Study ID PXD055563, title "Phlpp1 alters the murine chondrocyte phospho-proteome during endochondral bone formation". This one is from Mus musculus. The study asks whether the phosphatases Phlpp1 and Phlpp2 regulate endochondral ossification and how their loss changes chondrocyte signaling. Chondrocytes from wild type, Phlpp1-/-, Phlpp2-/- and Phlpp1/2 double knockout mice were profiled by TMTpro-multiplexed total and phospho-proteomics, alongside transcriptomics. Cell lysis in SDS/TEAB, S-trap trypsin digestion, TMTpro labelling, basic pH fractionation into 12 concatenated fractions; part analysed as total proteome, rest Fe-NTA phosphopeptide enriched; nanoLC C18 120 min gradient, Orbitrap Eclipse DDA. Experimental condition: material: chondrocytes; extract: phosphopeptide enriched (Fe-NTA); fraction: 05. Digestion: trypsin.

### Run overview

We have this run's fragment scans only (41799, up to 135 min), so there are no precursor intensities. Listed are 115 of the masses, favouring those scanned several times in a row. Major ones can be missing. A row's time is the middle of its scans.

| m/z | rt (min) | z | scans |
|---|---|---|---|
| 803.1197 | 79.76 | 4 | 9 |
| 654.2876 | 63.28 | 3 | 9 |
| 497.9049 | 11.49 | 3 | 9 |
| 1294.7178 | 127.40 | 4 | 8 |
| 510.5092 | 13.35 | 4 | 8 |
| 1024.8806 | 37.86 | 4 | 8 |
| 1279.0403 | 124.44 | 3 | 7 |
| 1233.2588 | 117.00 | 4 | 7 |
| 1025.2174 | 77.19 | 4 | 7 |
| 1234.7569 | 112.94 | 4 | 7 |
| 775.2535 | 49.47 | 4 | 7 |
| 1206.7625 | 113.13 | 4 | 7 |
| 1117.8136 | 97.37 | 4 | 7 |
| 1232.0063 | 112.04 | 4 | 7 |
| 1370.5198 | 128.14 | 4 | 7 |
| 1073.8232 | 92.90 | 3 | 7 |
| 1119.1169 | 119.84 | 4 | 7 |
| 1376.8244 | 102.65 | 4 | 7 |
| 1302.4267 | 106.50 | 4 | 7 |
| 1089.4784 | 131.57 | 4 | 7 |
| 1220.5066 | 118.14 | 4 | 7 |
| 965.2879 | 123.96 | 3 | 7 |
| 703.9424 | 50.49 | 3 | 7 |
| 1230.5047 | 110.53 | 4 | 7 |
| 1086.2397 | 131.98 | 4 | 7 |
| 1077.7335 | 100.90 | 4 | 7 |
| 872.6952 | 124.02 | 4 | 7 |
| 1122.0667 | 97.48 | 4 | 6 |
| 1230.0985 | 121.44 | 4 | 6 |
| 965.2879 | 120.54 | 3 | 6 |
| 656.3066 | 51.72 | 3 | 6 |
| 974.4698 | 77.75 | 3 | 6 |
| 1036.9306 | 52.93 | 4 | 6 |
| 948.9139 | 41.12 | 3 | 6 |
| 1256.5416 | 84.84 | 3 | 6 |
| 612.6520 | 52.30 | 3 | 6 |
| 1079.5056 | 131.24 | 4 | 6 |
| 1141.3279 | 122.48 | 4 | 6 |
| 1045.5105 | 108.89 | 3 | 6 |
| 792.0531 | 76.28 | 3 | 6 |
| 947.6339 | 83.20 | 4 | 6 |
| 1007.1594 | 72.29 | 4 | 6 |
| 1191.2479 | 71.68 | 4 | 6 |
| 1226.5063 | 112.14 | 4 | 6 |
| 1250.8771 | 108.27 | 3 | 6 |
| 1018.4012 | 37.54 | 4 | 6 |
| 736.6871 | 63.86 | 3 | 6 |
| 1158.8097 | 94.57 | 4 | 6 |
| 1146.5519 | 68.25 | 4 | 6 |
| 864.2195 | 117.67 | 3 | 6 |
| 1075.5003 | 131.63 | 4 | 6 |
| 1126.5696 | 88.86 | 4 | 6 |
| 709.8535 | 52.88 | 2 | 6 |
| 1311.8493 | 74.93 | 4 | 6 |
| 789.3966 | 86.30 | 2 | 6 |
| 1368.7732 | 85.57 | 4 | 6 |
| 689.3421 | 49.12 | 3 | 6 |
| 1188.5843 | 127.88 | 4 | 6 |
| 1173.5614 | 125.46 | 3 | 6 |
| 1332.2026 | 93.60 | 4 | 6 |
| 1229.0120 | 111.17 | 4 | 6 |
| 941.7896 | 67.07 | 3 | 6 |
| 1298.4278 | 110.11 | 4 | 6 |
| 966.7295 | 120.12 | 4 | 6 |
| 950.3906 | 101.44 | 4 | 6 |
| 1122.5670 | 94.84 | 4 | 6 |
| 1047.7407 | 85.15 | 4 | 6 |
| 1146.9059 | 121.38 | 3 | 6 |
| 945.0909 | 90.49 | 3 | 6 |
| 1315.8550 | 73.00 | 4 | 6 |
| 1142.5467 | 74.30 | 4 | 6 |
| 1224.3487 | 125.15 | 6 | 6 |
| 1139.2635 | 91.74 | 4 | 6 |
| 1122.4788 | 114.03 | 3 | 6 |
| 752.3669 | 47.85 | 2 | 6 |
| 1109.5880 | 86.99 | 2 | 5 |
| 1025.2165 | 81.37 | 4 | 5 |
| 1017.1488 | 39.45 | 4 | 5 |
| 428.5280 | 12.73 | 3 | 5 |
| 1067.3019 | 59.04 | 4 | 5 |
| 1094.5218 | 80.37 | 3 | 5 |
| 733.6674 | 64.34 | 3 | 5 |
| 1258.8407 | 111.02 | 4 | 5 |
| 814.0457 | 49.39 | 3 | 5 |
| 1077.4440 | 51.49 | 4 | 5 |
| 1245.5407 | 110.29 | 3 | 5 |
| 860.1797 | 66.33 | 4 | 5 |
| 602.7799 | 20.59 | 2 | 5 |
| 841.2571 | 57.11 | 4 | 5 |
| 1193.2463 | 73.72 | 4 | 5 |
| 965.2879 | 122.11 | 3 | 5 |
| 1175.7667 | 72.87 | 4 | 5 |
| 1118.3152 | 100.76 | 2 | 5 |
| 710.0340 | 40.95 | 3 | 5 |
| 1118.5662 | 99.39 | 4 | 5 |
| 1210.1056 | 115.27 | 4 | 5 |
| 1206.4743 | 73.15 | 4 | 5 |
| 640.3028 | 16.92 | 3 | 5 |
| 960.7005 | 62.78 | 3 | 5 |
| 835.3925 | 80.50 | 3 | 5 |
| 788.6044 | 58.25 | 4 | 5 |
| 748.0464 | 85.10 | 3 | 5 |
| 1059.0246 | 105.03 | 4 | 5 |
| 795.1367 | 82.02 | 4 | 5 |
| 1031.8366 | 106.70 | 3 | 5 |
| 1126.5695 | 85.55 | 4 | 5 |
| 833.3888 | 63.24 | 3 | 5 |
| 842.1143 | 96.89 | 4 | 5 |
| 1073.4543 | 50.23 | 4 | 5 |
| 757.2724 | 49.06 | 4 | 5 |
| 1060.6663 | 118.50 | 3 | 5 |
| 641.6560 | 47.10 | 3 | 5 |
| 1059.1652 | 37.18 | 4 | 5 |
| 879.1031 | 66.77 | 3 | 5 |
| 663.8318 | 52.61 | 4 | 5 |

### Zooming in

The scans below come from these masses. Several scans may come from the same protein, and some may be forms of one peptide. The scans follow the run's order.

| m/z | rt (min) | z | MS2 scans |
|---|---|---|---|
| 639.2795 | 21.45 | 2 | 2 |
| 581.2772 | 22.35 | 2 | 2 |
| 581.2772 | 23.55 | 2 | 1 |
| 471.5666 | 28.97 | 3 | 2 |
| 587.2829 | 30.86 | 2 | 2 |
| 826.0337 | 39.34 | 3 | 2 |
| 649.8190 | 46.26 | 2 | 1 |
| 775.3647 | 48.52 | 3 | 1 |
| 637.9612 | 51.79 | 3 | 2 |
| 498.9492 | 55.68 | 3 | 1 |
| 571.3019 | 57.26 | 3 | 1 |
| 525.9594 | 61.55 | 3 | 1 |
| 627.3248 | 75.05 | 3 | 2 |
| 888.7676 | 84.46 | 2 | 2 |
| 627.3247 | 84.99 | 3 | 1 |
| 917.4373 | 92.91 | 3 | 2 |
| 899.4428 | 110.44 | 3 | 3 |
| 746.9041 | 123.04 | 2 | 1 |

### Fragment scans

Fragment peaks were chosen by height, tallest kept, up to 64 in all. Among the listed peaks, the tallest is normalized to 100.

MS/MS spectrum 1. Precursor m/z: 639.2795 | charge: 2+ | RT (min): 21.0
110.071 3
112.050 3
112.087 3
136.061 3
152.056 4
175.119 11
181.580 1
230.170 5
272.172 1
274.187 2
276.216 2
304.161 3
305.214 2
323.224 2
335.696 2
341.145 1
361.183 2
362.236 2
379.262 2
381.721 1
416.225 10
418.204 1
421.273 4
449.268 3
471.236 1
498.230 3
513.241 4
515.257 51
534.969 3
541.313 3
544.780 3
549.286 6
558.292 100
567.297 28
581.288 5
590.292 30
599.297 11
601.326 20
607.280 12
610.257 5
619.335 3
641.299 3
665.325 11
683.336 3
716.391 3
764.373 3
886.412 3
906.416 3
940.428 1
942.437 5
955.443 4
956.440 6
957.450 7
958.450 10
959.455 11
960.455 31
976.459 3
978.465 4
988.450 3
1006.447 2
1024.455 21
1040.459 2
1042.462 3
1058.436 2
Assignments:
175.119: y1
304.161: y2
361.183: y3
418.204: y4
515.257: y5
362.236: b1
449.268: b2
498.230: y5-NH3
665.325: b4-H3PO4
421.273: a2
590.292: parent-H3PO4 2+
607.280: parent-CH4SO 2+
341.145: PGGE internal
112.087: imm R-NH3
305.214: tag ion
Best hit: [TMTpro]-GSM[Oxidation]S[Phospho]PGGER (99%)

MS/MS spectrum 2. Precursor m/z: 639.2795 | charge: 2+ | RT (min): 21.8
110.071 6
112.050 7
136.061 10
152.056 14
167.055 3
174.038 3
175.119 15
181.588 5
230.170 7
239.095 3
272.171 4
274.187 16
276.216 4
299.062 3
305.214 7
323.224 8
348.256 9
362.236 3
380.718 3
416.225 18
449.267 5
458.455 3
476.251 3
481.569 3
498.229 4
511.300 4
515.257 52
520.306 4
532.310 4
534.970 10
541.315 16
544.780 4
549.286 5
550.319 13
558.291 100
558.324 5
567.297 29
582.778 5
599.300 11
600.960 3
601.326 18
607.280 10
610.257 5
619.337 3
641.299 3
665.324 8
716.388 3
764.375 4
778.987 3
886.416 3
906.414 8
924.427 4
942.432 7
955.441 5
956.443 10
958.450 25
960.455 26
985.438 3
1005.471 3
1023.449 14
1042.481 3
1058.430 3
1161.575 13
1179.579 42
The same precursor as scan 1. The peaks in common include that scan's b1, b2, y1 and y5.
Assignments:
175.119: y1
515.257: y5
362.236: b1
449.267: b2
498.229: y5-NH3
665.324: b4-H3PO4
1005.471: b8-H3PO4
607.280: parent-CH4SO 2+
305.214: tag ion
Best hit: [TMTpro]-GSM[Oxidation]S[Phospho]PGGER (90%)

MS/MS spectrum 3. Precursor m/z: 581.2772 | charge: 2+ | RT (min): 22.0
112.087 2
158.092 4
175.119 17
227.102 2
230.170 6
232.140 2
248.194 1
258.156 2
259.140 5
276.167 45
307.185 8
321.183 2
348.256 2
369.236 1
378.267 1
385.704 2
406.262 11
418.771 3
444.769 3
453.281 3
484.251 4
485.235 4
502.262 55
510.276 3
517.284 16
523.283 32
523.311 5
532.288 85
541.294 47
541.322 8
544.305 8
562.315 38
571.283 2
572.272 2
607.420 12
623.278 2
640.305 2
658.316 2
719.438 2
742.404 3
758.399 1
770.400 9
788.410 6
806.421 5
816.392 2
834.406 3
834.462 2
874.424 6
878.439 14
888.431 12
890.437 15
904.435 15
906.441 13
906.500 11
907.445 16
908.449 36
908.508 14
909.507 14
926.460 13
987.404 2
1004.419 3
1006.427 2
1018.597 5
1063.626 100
Assignments:
175.119: y1
276.167: y2
502.262: y4
406.262: b1
158.092: y1-NH3
258.156: y2-H2O
259.140: y2-NH3
484.251: y4-H2O
485.235: y4-NH3
571.283: y5-H3PO4
658.316: y6-H3PO4
562.315: b3-H3PO4
788.410: b5-H3PO4
378.267: a1
532.288: parent-H3PO4 2+
572.272: parent-H2O 2+
112.087: imm R-NH3
Best hit: [TMTpro]-TSS[Phospho]PETR (85%); or [TMTpro]-TS[Phospho]SPETR (15%)
Too few site-determining ions to place the modification firmly.

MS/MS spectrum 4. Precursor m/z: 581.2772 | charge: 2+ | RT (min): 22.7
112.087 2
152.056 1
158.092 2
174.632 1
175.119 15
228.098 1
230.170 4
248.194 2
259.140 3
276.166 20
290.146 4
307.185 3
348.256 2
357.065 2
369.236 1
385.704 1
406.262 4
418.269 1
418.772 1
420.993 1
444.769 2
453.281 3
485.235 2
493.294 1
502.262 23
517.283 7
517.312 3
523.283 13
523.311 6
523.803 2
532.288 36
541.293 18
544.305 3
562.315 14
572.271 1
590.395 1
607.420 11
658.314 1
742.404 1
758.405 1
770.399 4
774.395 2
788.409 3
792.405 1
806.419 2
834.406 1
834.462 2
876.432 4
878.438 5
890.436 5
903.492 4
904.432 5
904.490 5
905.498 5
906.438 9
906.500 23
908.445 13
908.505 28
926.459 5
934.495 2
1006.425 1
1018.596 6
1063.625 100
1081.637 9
The same precursor as scan 3. Shared peaks include scan 3's b1, y1, y2 and y4.
Assignments:
175.119: y1
276.166: y2
502.262: y4
406.262: b1
493.294: b2
158.092: y1-NH3
259.140: y2-NH3
485.235: y4-NH3
658.314: y6-H3PO4
562.315: b3-H3PO4
788.409: b5-H3PO4
532.288: parent-H3PO4 2+
572.271: parent-H2O 2+
112.087: imm R-NH3
Best hit: [TMTpro]-TSS[Phospho]PETR (98%)

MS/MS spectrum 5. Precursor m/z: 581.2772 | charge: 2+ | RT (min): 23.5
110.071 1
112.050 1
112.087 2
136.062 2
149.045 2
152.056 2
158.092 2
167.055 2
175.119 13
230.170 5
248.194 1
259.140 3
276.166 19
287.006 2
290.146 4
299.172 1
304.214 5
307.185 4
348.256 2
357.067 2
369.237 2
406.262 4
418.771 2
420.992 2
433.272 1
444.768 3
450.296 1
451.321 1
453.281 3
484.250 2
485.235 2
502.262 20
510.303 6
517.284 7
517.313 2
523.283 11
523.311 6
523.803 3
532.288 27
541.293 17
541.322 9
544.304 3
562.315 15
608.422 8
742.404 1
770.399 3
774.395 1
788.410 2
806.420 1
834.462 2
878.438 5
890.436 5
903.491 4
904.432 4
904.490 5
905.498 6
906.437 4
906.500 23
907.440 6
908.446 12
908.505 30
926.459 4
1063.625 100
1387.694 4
The same precursor as scan 3, but 2 min later. The peaks in common include scan 3's b1, y1, y2 and y4.
Assignments:
175.119: y1
276.166: y2
502.262: y4
406.262: b1
158.092: y1-NH3
259.140: y2-NH3
484.250: y4-H2O
485.235: y4-NH3
562.315: b3-H3PO4
788.410: b5-H3PO4
532.288: parent-H3PO4 2+
112.087: imm R-NH3
Best hit: [TMTpro]-TSS[Phospho]PETR (85%); or [TMTpro]-TS[Phospho]SPETR (10%)
Too few site-determining ions to place the modification firmly.

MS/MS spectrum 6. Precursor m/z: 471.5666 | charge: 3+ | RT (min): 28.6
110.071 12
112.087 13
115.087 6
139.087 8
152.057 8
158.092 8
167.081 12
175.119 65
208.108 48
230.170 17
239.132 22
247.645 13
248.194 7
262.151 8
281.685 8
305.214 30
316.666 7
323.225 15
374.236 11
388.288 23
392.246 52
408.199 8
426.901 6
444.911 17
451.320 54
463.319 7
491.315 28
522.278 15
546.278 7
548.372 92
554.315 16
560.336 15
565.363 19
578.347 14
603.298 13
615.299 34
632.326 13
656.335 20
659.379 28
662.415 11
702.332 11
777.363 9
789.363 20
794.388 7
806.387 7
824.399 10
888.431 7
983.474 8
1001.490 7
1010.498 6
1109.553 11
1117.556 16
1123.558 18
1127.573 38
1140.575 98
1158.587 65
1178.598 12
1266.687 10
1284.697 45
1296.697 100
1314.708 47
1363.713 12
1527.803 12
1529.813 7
Assignments:
175.119: y1
247.645: y3 2+
392.246: b1
491.315: b2
578.347: b3
158.092: y1-NH3
239.132: y3-NH3 2+
824.399: y7-H3PO4
560.336: b3-H2O
463.319: a2
112.087: imm R-NH3
305.214: tag ion
Best hit: [TMTpro]-SVSSSS[Phospho]YRR (55%); or [TMTpro]-SVSSS[Phospho]SYRR (25%); or [TMTpro]-SVSS[Phospho]SSYRR (15%)
Too few site-determining ions to place the modification firmly.

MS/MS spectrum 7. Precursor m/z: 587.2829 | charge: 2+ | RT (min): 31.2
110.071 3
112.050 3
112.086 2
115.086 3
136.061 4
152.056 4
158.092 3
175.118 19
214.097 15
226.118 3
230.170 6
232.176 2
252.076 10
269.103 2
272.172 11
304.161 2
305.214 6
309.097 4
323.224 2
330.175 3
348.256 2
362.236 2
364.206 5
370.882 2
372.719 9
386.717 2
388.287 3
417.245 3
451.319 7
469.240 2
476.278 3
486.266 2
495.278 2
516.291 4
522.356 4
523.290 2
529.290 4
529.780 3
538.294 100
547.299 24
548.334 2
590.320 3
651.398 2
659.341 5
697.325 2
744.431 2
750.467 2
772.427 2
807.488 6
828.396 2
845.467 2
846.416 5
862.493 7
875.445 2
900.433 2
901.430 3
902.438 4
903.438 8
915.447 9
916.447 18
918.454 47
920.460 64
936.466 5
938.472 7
Assignments:
175.118: y1
304.161: y2
417.245: y3
362.236: b1
476.278: b2
590.320: b3
158.092: y1-NH3
486.266: y4-H3PO4
659.341: b4-H3PO4
772.427: b5-H3PO4
538.294: parent-H3PO4 2+
112.086: imm R-NH3
305.214: tag ion
Best hit: [TMTpro]-GNNS[Phospho]LER (99%)

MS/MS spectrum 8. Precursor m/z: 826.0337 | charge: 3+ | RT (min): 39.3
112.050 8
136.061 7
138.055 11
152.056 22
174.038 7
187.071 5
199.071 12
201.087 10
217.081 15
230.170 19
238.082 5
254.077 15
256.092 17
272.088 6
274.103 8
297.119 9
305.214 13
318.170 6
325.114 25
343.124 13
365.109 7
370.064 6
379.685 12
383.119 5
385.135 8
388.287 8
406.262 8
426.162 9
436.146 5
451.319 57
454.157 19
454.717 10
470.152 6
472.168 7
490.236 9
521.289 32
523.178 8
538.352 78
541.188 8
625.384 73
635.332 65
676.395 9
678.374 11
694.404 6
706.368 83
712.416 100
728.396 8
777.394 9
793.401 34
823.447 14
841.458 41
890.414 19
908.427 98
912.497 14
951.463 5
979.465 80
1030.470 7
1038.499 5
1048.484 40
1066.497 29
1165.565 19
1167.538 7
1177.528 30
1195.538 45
Assignments:
451.319: y1
538.352: y2
625.384: y3
712.416: y4
841.458: y5
912.497: y6
406.262: b1
521.289: b2
635.332: b3
706.368: b4
793.401: b5
908.427: b6
979.465: b7
1066.497: b8
1195.538: b9
694.404: y4-H2O
823.447: y5-H2O
890.414: b6-H2O
1048.484: b8-H2O
1177.528: b9-H2O
678.374: a4
1038.499: a8
1167.538: a9
187.071: DA internal
199.071: SE-H2O internal
201.087: AE internal
217.081: SE internal
256.092: ASD-H2O internal
274.103: ASD internal
370.064: SS[Phospho]D internal
305.214: tag ion
Best hit: [TMTpro]-TDNASDASESS[Phospho]DAESSSK[TMTpro] (80%); or [TMTpro]-TDNASDASES[Phospho]SDAESSSK[TMTpro] (20%)
Too few site-determining ions to place the modification firmly.

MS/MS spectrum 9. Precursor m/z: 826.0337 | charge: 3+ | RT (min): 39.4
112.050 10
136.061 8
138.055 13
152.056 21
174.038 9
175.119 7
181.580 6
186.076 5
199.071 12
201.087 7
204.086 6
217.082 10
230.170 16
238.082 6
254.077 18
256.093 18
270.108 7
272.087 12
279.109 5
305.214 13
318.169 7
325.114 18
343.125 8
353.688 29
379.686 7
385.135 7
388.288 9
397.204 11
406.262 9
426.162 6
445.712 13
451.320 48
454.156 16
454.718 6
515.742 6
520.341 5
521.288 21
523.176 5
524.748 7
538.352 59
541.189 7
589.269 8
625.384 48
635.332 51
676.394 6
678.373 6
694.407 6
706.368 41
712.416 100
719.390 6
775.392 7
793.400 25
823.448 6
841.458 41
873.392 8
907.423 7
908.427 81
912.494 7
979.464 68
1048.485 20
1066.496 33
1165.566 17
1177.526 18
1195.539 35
Assignments:
451.320: y1
538.352: y2
625.384: y3
712.416: y4
841.458: y5
912.494: y6
406.262: b1
521.288: b2
635.332: b3
706.368: b4
793.400: b5
908.427: b6
979.464: b7
1066.496: b8
1195.539: b9
520.341: y2-H2O
694.407: y4-H2O
823.448: y5-H2O
775.392: b5-H2O
1048.485: b8-H2O
1177.526: b9-H2O
678.373: a4
199.071: SE-H2O internal
201.087: AE internal
217.082: SE internal
305.214: tag ion
Best hit: [TMTpro]-TDNASDASESS[Phospho]DAESSSK[TMTpro] (75%); or [TMTpro]-TDNASDASES[Phospho]SDAESSSK[TMTpro] (15%); or [TMTpro]-TDNASDAS[Phospho]ESSDAESSSK[TMTpro] (5%)
Too few site-determining ions to place the modification firmly.

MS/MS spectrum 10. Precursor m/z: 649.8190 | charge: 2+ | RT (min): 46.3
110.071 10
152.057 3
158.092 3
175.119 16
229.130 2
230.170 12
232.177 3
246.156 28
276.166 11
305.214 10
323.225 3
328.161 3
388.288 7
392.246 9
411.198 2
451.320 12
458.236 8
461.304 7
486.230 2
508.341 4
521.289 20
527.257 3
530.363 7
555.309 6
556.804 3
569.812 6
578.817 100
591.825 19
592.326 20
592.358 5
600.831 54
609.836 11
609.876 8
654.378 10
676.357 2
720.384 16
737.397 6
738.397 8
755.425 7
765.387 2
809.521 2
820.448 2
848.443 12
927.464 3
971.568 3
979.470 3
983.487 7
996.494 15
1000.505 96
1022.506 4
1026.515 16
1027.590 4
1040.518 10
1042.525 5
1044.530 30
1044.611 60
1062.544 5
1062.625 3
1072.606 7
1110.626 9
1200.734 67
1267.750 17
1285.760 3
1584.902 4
Assignments:
175.119: y1
276.166: y2
392.246: b1
555.309: b2
654.378: b3
755.425: b4
158.092: y1-NH3
600.831: parent-H3PO4 2+
305.214: tag ion
Best hit: [TMTpro]-SYVTTS[Phospho]TR (60%); or [TMTpro]-SYVTT[Phospho]STR (30%)
Too few site-determining ions to place the modification firmly.

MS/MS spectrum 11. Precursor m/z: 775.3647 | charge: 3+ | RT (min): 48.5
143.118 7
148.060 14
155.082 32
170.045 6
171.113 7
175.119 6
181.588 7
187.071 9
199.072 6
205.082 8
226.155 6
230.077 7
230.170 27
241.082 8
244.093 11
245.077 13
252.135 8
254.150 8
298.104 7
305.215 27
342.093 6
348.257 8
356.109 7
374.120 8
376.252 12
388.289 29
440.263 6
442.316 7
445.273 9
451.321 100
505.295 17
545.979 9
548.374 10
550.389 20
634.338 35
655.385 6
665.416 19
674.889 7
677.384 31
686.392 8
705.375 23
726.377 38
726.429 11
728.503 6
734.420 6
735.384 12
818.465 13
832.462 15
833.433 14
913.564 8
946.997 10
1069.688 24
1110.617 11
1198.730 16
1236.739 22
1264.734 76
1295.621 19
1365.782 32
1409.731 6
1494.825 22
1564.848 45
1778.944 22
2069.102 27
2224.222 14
Assignments: none
Best hit: unassigned

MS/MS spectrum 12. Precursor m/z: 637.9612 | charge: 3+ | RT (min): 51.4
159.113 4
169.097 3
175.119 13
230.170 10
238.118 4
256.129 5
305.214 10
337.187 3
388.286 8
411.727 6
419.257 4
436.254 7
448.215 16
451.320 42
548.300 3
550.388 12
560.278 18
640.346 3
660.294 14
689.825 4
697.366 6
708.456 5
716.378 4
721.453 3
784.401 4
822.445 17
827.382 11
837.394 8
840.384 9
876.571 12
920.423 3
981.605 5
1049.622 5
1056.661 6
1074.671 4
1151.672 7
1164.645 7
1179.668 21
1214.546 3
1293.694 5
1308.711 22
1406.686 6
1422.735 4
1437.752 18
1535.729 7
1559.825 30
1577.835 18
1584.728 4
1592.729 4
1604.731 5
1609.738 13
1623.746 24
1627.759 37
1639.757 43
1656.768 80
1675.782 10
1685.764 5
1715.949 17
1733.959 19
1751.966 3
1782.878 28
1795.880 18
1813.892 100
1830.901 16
Assignments:
175.119: y1
560.278: y5
716.378: y6
436.254: b1
640.346: b3
697.366: b4
784.401: b5
689.825: y14-H3PO4 2+
305.214: tag ion
Best hit: [TMTpro]-MFGGSGTSS[Phospho]RPSSNR (40%); or [TMTpro]-MFGGSGTS[Phospho]SRPSSNR (30%); or [TMTpro]-MFGGSGT[Phospho]SSRPSSNR (15%); or [TMTpro]-MFGGS[Phospho]GTSSRPSSNR (5%)
Too few site-determining ions to place the modification firmly.

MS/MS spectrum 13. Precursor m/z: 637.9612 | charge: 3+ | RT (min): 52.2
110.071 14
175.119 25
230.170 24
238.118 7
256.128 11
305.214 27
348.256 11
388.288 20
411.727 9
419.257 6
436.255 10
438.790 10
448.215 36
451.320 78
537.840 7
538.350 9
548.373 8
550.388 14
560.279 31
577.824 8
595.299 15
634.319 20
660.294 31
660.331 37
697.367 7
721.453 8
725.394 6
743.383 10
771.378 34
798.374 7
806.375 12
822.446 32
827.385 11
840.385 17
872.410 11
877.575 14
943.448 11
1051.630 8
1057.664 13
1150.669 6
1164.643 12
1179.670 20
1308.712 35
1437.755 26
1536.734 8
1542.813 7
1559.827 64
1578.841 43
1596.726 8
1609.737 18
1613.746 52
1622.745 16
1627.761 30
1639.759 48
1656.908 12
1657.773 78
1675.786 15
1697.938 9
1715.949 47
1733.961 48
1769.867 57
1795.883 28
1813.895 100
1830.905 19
Assignments:
175.119: y1
560.279: y5
436.255: b1
697.367: b4
1639.759: b14-H3PO4
305.214: tag ion
Best hit: [TMTpro]-MFGGS[Phospho]GTSSRPSSNR (40%); or [TMTpro]-MFGGSGTSS[Phospho]RPSSNR (20%); or [TMTpro]-MFGGSGTS[Phospho]SRPSSNR (15%); or [TMTpro]-MFGGSGT[Phospho]SSRPSSNR (10%)
Too few site-determining ions to place the modification firmly.

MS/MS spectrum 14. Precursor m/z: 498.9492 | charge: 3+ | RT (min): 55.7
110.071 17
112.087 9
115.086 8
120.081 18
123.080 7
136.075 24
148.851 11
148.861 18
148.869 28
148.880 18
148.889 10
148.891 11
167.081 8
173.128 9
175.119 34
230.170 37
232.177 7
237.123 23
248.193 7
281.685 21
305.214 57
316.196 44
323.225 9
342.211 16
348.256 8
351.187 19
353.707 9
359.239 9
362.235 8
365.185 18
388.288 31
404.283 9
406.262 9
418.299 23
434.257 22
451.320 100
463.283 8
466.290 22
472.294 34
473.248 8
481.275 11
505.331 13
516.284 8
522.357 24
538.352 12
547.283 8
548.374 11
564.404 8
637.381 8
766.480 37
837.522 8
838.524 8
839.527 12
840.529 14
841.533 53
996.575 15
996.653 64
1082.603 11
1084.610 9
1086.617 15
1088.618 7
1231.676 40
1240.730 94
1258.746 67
Assignments:
451.320: y1
522.357: y2
766.480: y4
406.262: b1
281.685: b2 2+
365.185: b3 2+
505.331: y2-NH3
316.196: b3-H3PO4 2+
466.290: parent-H3PO4 3+
112.087: imm R-NH3
120.081: imm F
305.214: tag ion
Best hit: [TMTpro]-TRS[Phospho]PFAK[TMTpro] (99%)

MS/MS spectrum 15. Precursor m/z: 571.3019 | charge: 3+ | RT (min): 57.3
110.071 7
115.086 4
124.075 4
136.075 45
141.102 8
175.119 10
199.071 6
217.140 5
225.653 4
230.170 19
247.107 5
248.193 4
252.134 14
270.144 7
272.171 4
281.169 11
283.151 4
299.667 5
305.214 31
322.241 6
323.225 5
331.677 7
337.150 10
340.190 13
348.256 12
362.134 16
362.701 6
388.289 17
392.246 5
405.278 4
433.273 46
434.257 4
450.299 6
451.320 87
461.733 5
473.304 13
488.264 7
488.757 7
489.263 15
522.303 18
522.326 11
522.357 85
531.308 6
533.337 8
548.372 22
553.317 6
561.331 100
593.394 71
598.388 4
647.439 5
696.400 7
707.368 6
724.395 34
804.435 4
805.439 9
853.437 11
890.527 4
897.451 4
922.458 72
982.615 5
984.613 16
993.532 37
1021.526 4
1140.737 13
Assignments:
451.320: y1
522.357: y2
593.394: y3
433.273: b1
561.331: b2
724.395: b3
853.437: b4
890.527: y6-H3PO4
707.368: b3-NH3
922.458: b5-H3PO4
1021.526: b6-H3PO4
405.278: a1
533.337: a2
696.400: a3
136.075: imm Y
305.214: tag ion
Best hit: [TMTpro]-QQYES[Phospho]VAAK[TMTpro] (99%)

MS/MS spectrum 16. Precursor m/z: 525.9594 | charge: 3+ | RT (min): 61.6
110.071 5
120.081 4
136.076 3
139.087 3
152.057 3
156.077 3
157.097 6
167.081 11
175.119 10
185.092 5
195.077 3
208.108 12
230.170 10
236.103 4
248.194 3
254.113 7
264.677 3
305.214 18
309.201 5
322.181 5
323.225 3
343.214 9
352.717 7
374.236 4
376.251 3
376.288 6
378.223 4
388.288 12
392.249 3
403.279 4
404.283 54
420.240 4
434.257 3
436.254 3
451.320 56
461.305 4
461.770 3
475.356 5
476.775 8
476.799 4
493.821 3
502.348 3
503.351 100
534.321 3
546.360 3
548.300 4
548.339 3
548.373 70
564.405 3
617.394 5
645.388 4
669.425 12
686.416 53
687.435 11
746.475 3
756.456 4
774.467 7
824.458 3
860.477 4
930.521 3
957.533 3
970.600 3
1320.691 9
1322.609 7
Assignments:
451.320: y1
548.373: y2
404.283: b1
503.351: b2
687.435: b4
774.467: b5
617.394: y3-H3PO4
309.201: y3-H3PO4 2+
352.717: y4-H3PO4 2+
669.425: b4-H2O
756.456: b5-H2O
930.521: b7-H3PO4
376.288: a1
475.356: a2
746.475: a5
157.097: PS-CO internal
167.081: PS-H2O internal
185.092: PS internal
305.214: tag ion
Best hit: [TMTpro]-VVPSSSS[Phospho]PK[TMTpro] (98%)

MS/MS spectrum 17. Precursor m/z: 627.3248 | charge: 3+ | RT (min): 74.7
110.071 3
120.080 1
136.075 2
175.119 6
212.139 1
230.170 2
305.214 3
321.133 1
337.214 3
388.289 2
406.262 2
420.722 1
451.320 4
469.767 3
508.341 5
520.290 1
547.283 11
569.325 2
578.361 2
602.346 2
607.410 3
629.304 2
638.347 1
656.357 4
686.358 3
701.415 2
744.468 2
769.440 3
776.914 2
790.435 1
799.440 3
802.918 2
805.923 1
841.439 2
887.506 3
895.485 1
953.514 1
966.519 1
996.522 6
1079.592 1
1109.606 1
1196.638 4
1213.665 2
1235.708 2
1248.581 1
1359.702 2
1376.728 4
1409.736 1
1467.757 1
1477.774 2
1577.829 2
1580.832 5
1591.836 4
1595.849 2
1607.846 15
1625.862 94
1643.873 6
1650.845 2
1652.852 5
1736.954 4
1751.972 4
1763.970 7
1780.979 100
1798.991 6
Assignments:
175.119: y1
547.283: y5
887.506: y8
406.262: b1
569.325: b2
656.357: b3
769.440: b4
686.358: y6-NH3
799.440: y7-NH3
1213.665: y12-H3PO4
1376.728: y13-H3PO4
638.347: b3-H2O
895.485: b6-H3PO4
966.519: b7-H3PO4
1235.708: b9-H3PO4
136.075: imm Y
305.214: tag ion
Best hit: [TMTpro]-TYSLGS[Phospho]ALRPSTSR (99%)

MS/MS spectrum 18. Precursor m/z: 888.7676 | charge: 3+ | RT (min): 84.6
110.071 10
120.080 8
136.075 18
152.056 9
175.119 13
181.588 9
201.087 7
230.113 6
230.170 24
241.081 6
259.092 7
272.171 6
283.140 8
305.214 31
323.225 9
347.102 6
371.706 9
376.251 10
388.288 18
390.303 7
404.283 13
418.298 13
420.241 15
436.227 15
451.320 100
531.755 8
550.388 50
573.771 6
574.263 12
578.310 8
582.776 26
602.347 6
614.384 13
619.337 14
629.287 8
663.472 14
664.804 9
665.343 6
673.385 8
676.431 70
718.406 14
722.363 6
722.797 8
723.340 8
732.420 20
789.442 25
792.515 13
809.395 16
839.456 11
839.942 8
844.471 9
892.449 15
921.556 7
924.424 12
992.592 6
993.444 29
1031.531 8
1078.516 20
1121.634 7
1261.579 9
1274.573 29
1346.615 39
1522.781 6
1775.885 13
Assignments:
451.320: y1
550.388: y2
663.472: y3
792.515: y4
921.556: y5
992.592: y6
1121.634: y7
420.241: b1
602.347: y8-NH3 2+
993.444: b8-H3PO4
1346.615: b12-H3PO4
283.140: PGQ internal
305.214: tag ion
Best hit: [TMTpro]-N[Deamidated]GT[Phospho]SGSDSPGQAVEAEEIVK[TMTpro] (90%)

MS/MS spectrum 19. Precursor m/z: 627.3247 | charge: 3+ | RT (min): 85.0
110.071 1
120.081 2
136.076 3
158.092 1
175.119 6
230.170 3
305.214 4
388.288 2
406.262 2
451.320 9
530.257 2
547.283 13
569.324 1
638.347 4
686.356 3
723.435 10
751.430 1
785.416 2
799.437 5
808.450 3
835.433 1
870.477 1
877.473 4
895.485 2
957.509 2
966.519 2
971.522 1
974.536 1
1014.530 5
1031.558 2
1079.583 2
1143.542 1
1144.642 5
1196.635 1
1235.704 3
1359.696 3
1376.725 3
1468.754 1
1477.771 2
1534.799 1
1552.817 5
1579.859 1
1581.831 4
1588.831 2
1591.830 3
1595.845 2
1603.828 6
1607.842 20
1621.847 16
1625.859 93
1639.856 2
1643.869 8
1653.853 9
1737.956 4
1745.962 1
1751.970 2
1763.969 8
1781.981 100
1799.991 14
The same precursor as scan 17, but 10 min later. A modification may sit on another residue here, which would move the fragments between the two sites. Recurring here: that scan's b1, b2, y1 and y5.
Assignments:
175.119: y1
547.283: y5
974.536: y9
1031.558: y10
1144.642: y11
406.262: b1
569.324: b2
158.092: y1-NH3
530.257: y5-NH3
686.356: y6-NH3
799.437: y7-NH3
870.477: y8-NH3
957.509: y9-NH3
1014.530: y10-NH3
1376.725: y13-H3PO4
638.347: b3-H3PO4
751.430: b4-H3PO4
808.450: b5-H3PO4
895.485: b6-H3PO4
966.519: b7-H3PO4
1235.704: b9-H3PO4
136.076: imm Y
305.214: tag ion
Best hit: [TMTpro]-TYS[Phospho]LGSALRPSTSR (99%)

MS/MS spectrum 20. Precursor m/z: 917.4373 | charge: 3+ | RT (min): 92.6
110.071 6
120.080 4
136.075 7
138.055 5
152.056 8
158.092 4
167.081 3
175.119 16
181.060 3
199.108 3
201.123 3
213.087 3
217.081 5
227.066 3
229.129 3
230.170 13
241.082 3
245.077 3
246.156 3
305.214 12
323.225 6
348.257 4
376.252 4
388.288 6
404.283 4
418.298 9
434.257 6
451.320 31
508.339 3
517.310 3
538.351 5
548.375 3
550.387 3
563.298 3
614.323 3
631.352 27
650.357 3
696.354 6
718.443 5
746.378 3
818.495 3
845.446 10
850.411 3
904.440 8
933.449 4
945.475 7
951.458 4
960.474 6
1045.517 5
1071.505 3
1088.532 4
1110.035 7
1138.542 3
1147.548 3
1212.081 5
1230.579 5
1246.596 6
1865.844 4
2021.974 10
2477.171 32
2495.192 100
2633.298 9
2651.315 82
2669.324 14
Assignments:
175.119: y1
246.156: y2
517.310: y5
631.352: y6
746.378: y7
845.446: y8
960.474: y9
1088.532: y10
696.354: y12 2+
434.257: b1
563.298: b2
850.411: b5
951.458: b6
158.092: y1-NH3
229.129: y2-NH3
614.323: y6-NH3
1071.505: y10-NH3
945.475: y17-H3PO4 2+
1045.517: y19-H3PO4 2+
1110.035: y20-H3PO4 2+
933.449: b6-H2O
904.440: b13-H3PO4 2+
2021.974: b15-H3PO4
1147.548: b18-H3PO4 2+
120.080: imm F
305.214: tag ion
Best hit: [TMTpro]-EEAESTLQS[Phospho]FRQDVDNASLAR (95%)

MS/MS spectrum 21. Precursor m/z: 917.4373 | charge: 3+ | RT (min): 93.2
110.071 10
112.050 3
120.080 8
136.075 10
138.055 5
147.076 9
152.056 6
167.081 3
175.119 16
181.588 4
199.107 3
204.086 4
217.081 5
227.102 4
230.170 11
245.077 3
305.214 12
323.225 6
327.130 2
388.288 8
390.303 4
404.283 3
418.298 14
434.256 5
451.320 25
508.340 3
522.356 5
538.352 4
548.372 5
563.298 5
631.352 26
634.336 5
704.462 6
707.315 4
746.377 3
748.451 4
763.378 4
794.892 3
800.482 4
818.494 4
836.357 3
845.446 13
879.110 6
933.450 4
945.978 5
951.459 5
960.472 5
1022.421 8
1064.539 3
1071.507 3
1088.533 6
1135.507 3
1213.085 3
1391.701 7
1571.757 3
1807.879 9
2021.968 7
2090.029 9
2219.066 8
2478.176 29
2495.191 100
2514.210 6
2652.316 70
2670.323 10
The same precursor as scan 20. The peaks in common include scan 20's b2, b6, y1, y6, y7, y8, y9 and y10.
Assignments:
175.119: y1
631.352: y6
746.377: y7
845.446: y8
960.472: y9
1088.533: y10
1391.701: y12
434.256: b1
563.298: b2
634.336: b3
763.378: b4
951.459: b6
1064.539: b7
1071.507: y10-NH3
794.892: y14-H3PO4 2+
2090.029: y19-H3PO4
2219.066: y20-H3PO4
933.450: b6-H2O
1807.879: b13-H3PO4
2021.968: b15-H3PO4
120.080: imm F
305.214: tag ion
Best hit: [TMTpro]-EEAESTLQS[Phospho]FRQDVDNASLAR (99%)

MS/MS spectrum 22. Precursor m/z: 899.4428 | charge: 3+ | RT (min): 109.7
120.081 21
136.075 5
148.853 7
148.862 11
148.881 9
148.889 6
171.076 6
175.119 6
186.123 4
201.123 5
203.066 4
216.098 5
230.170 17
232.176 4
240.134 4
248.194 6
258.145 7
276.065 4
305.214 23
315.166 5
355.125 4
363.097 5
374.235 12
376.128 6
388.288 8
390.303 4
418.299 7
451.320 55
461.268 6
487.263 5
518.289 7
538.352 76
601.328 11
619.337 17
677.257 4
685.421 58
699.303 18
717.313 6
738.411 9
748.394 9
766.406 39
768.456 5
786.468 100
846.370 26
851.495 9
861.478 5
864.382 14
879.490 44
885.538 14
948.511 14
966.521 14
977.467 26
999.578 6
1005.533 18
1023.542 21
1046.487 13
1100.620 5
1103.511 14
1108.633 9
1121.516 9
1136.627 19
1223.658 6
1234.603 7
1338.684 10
Assignments:
451.320: y1
538.352: y2
685.421: y3
786.468: y4
885.538: y5
999.578: y6
1100.620: y7
717.313: b4
864.382: b5
977.467: b6
1121.516: b8
1234.603: b9
768.456: y4-H2O
461.268: b2-H3PO4
518.289: b3-H3PO4
619.337: b4-H3PO4
699.303: b4-H2O
766.406: b5-H3PO4
846.370: b5-H2O
879.490: b6-H3PO4
966.521: b7-H3PO4
1046.487: b7-H2O
1023.542: b8-H3PO4
1103.511: b8-H2O
1136.627: b9-H3PO4
1223.658: b10-H3PO4
1338.684: b11-H3PO4
201.123: LS internal
203.066: SD internal
216.098: TN internal
240.134: LSG-H2O internal
258.145: LSG internal
276.065: DC[Carbamidomethyl] internal
315.166: TNV internal
363.097: SDC[Carbamidomethyl] internal
376.128: C[Carbamidomethyl]TN internal
120.081: imm F
305.214: tag ion
Best hit: [TMTpro]-S[Phospho]SGTFLSGLSDC[Carbamidomethyl]TNVTFSK[TMTpro] (60%); or [TMTpro]-SS[Phospho]GTFLSGLSDC[Carbamidomethyl]TNVTFSK[TMTpro] (40%)
Too few site-determining ions to place the modification firmly.

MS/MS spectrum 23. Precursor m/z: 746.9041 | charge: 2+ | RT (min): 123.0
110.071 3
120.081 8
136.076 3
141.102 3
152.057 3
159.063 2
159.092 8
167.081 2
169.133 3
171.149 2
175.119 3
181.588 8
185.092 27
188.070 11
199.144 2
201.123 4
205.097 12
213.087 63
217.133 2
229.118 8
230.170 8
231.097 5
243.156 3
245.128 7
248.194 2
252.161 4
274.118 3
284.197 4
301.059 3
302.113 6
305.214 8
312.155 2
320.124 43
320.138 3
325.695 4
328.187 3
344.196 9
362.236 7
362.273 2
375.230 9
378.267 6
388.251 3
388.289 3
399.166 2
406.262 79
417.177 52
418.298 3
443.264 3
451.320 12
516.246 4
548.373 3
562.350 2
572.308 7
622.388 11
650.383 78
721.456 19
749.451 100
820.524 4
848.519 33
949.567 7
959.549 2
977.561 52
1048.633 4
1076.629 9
Assignments:
205.097: y1
320.124: y2
417.177: y3
516.246: y4
406.262: b1
650.383: b3
749.451: b4
848.519: b5
977.561: b6
1076.629: b7
302.113: y2-H2O
399.166: y3-H2O
959.549: b6-H2O
378.267: a1
622.388: a3
721.456: a4
820.524: a5
949.567: a6
1048.633: a7
171.149: VV-CO internal
185.092: PD-CO internal
199.144: VV internal
201.123: VE-CO internal
213.087: PD internal
217.133: PF-CO internal
229.118: VE internal
245.128: PF internal
312.155: VPD internal
328.187: VVE internal
344.196: PFV internal
443.264: PFVV internal
572.308: PFVVE internal
120.081: imm F
159.092: imm W
305.214: tag ion
Best hit: [TMTpro]-TPFVVEVPDW (99%)

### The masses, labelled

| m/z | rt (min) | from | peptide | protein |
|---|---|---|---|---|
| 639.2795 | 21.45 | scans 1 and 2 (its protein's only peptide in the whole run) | [TMTpro]-GSM[Oxidation]S[Phospho]PGGER | Setd5 (rests on one peptide) |
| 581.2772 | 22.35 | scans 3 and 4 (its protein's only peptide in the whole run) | [TMTpro]-TSS[Phospho]PETR | Sympk (rests on one peptide) |
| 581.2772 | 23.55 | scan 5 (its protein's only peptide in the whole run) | [TMTpro]-TSS[Phospho]PETR (site uncertain) | Sympk (rests on one peptide) |
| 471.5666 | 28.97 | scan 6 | [TMTpro]-SVSSSS[Phospho]YRR (site uncertain) | Vim |
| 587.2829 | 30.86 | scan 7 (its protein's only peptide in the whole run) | [TMTpro]-GNNS[Phospho]LER | Pja1 (rests on one peptide) |
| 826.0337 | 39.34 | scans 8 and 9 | [TMTpro]-TDNASDASESS[Phospho]DAESSSK[TMTpro] (site uncertain) | Jmjd1c |
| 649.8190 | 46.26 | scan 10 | [TMTpro]-SYVTTS[Phospho]TR (site uncertain) | Vim |
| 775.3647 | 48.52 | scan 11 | unknown | - |
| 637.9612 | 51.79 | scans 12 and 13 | [TMTpro]-MFGGSGTSS[Phospho]RPSSNR (site uncertain) | Vim |
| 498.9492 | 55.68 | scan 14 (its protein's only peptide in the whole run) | [TMTpro]-TRS[Phospho]PFAK[TMTpro] | Rab11fip2 (rests on one peptide) |
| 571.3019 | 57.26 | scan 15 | [TMTpro]-QQYES[Phospho]VAAK[TMTpro] | Vim |
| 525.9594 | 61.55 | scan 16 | [TMTpro]-VVPSSSS[Phospho]PK[TMTpro] | Jmjd1c |
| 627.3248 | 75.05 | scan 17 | [TMTpro]-TYSLGS[Phospho]ALRPSTSR | Vim |
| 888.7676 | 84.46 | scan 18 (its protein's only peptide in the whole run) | [TMTpro]-N[Deamidated]GT[Phospho]SGSDSPGQAVEAEEIVK[TMTpro] | Ctdspl2 (rests on one peptide) |
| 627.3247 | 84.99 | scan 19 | [TMTpro]-TYS[Phospho]LGSALRPSTSR | Vim |
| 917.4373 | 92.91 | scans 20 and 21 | [TMTpro]-EEAESTLQS[Phospho]FRQDVDNASLAR | Vim |
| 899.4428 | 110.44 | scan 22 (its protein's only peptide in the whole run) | [TMTpro]-S[Phospho]SGTFLSGLSDC[Carbamidomethyl]TNVTFSK[TMTpro] (site uncertain) | Rrp12 (rests on one peptide) |
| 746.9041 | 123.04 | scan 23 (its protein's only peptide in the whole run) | [TMTpro]-TPFVVEVPDW | Ppic (rests on one peptide) |

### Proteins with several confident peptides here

- Scans 6, 10, 12, 13, 15, 17, 19, 20 and 21: 6 peptides of Vimentin (Vim, P20152). These scans cover residues 5-50, 197-217 and 274-282 of its 466 residues.
- Scans 8, 9 and 16: 2 peptides of Probable JmjC domain-containing histone demethylation protein 2C (Jmjd1c, Q69ZK6). These scans cover residues 187-204 and 865-873 of its 2350 residues.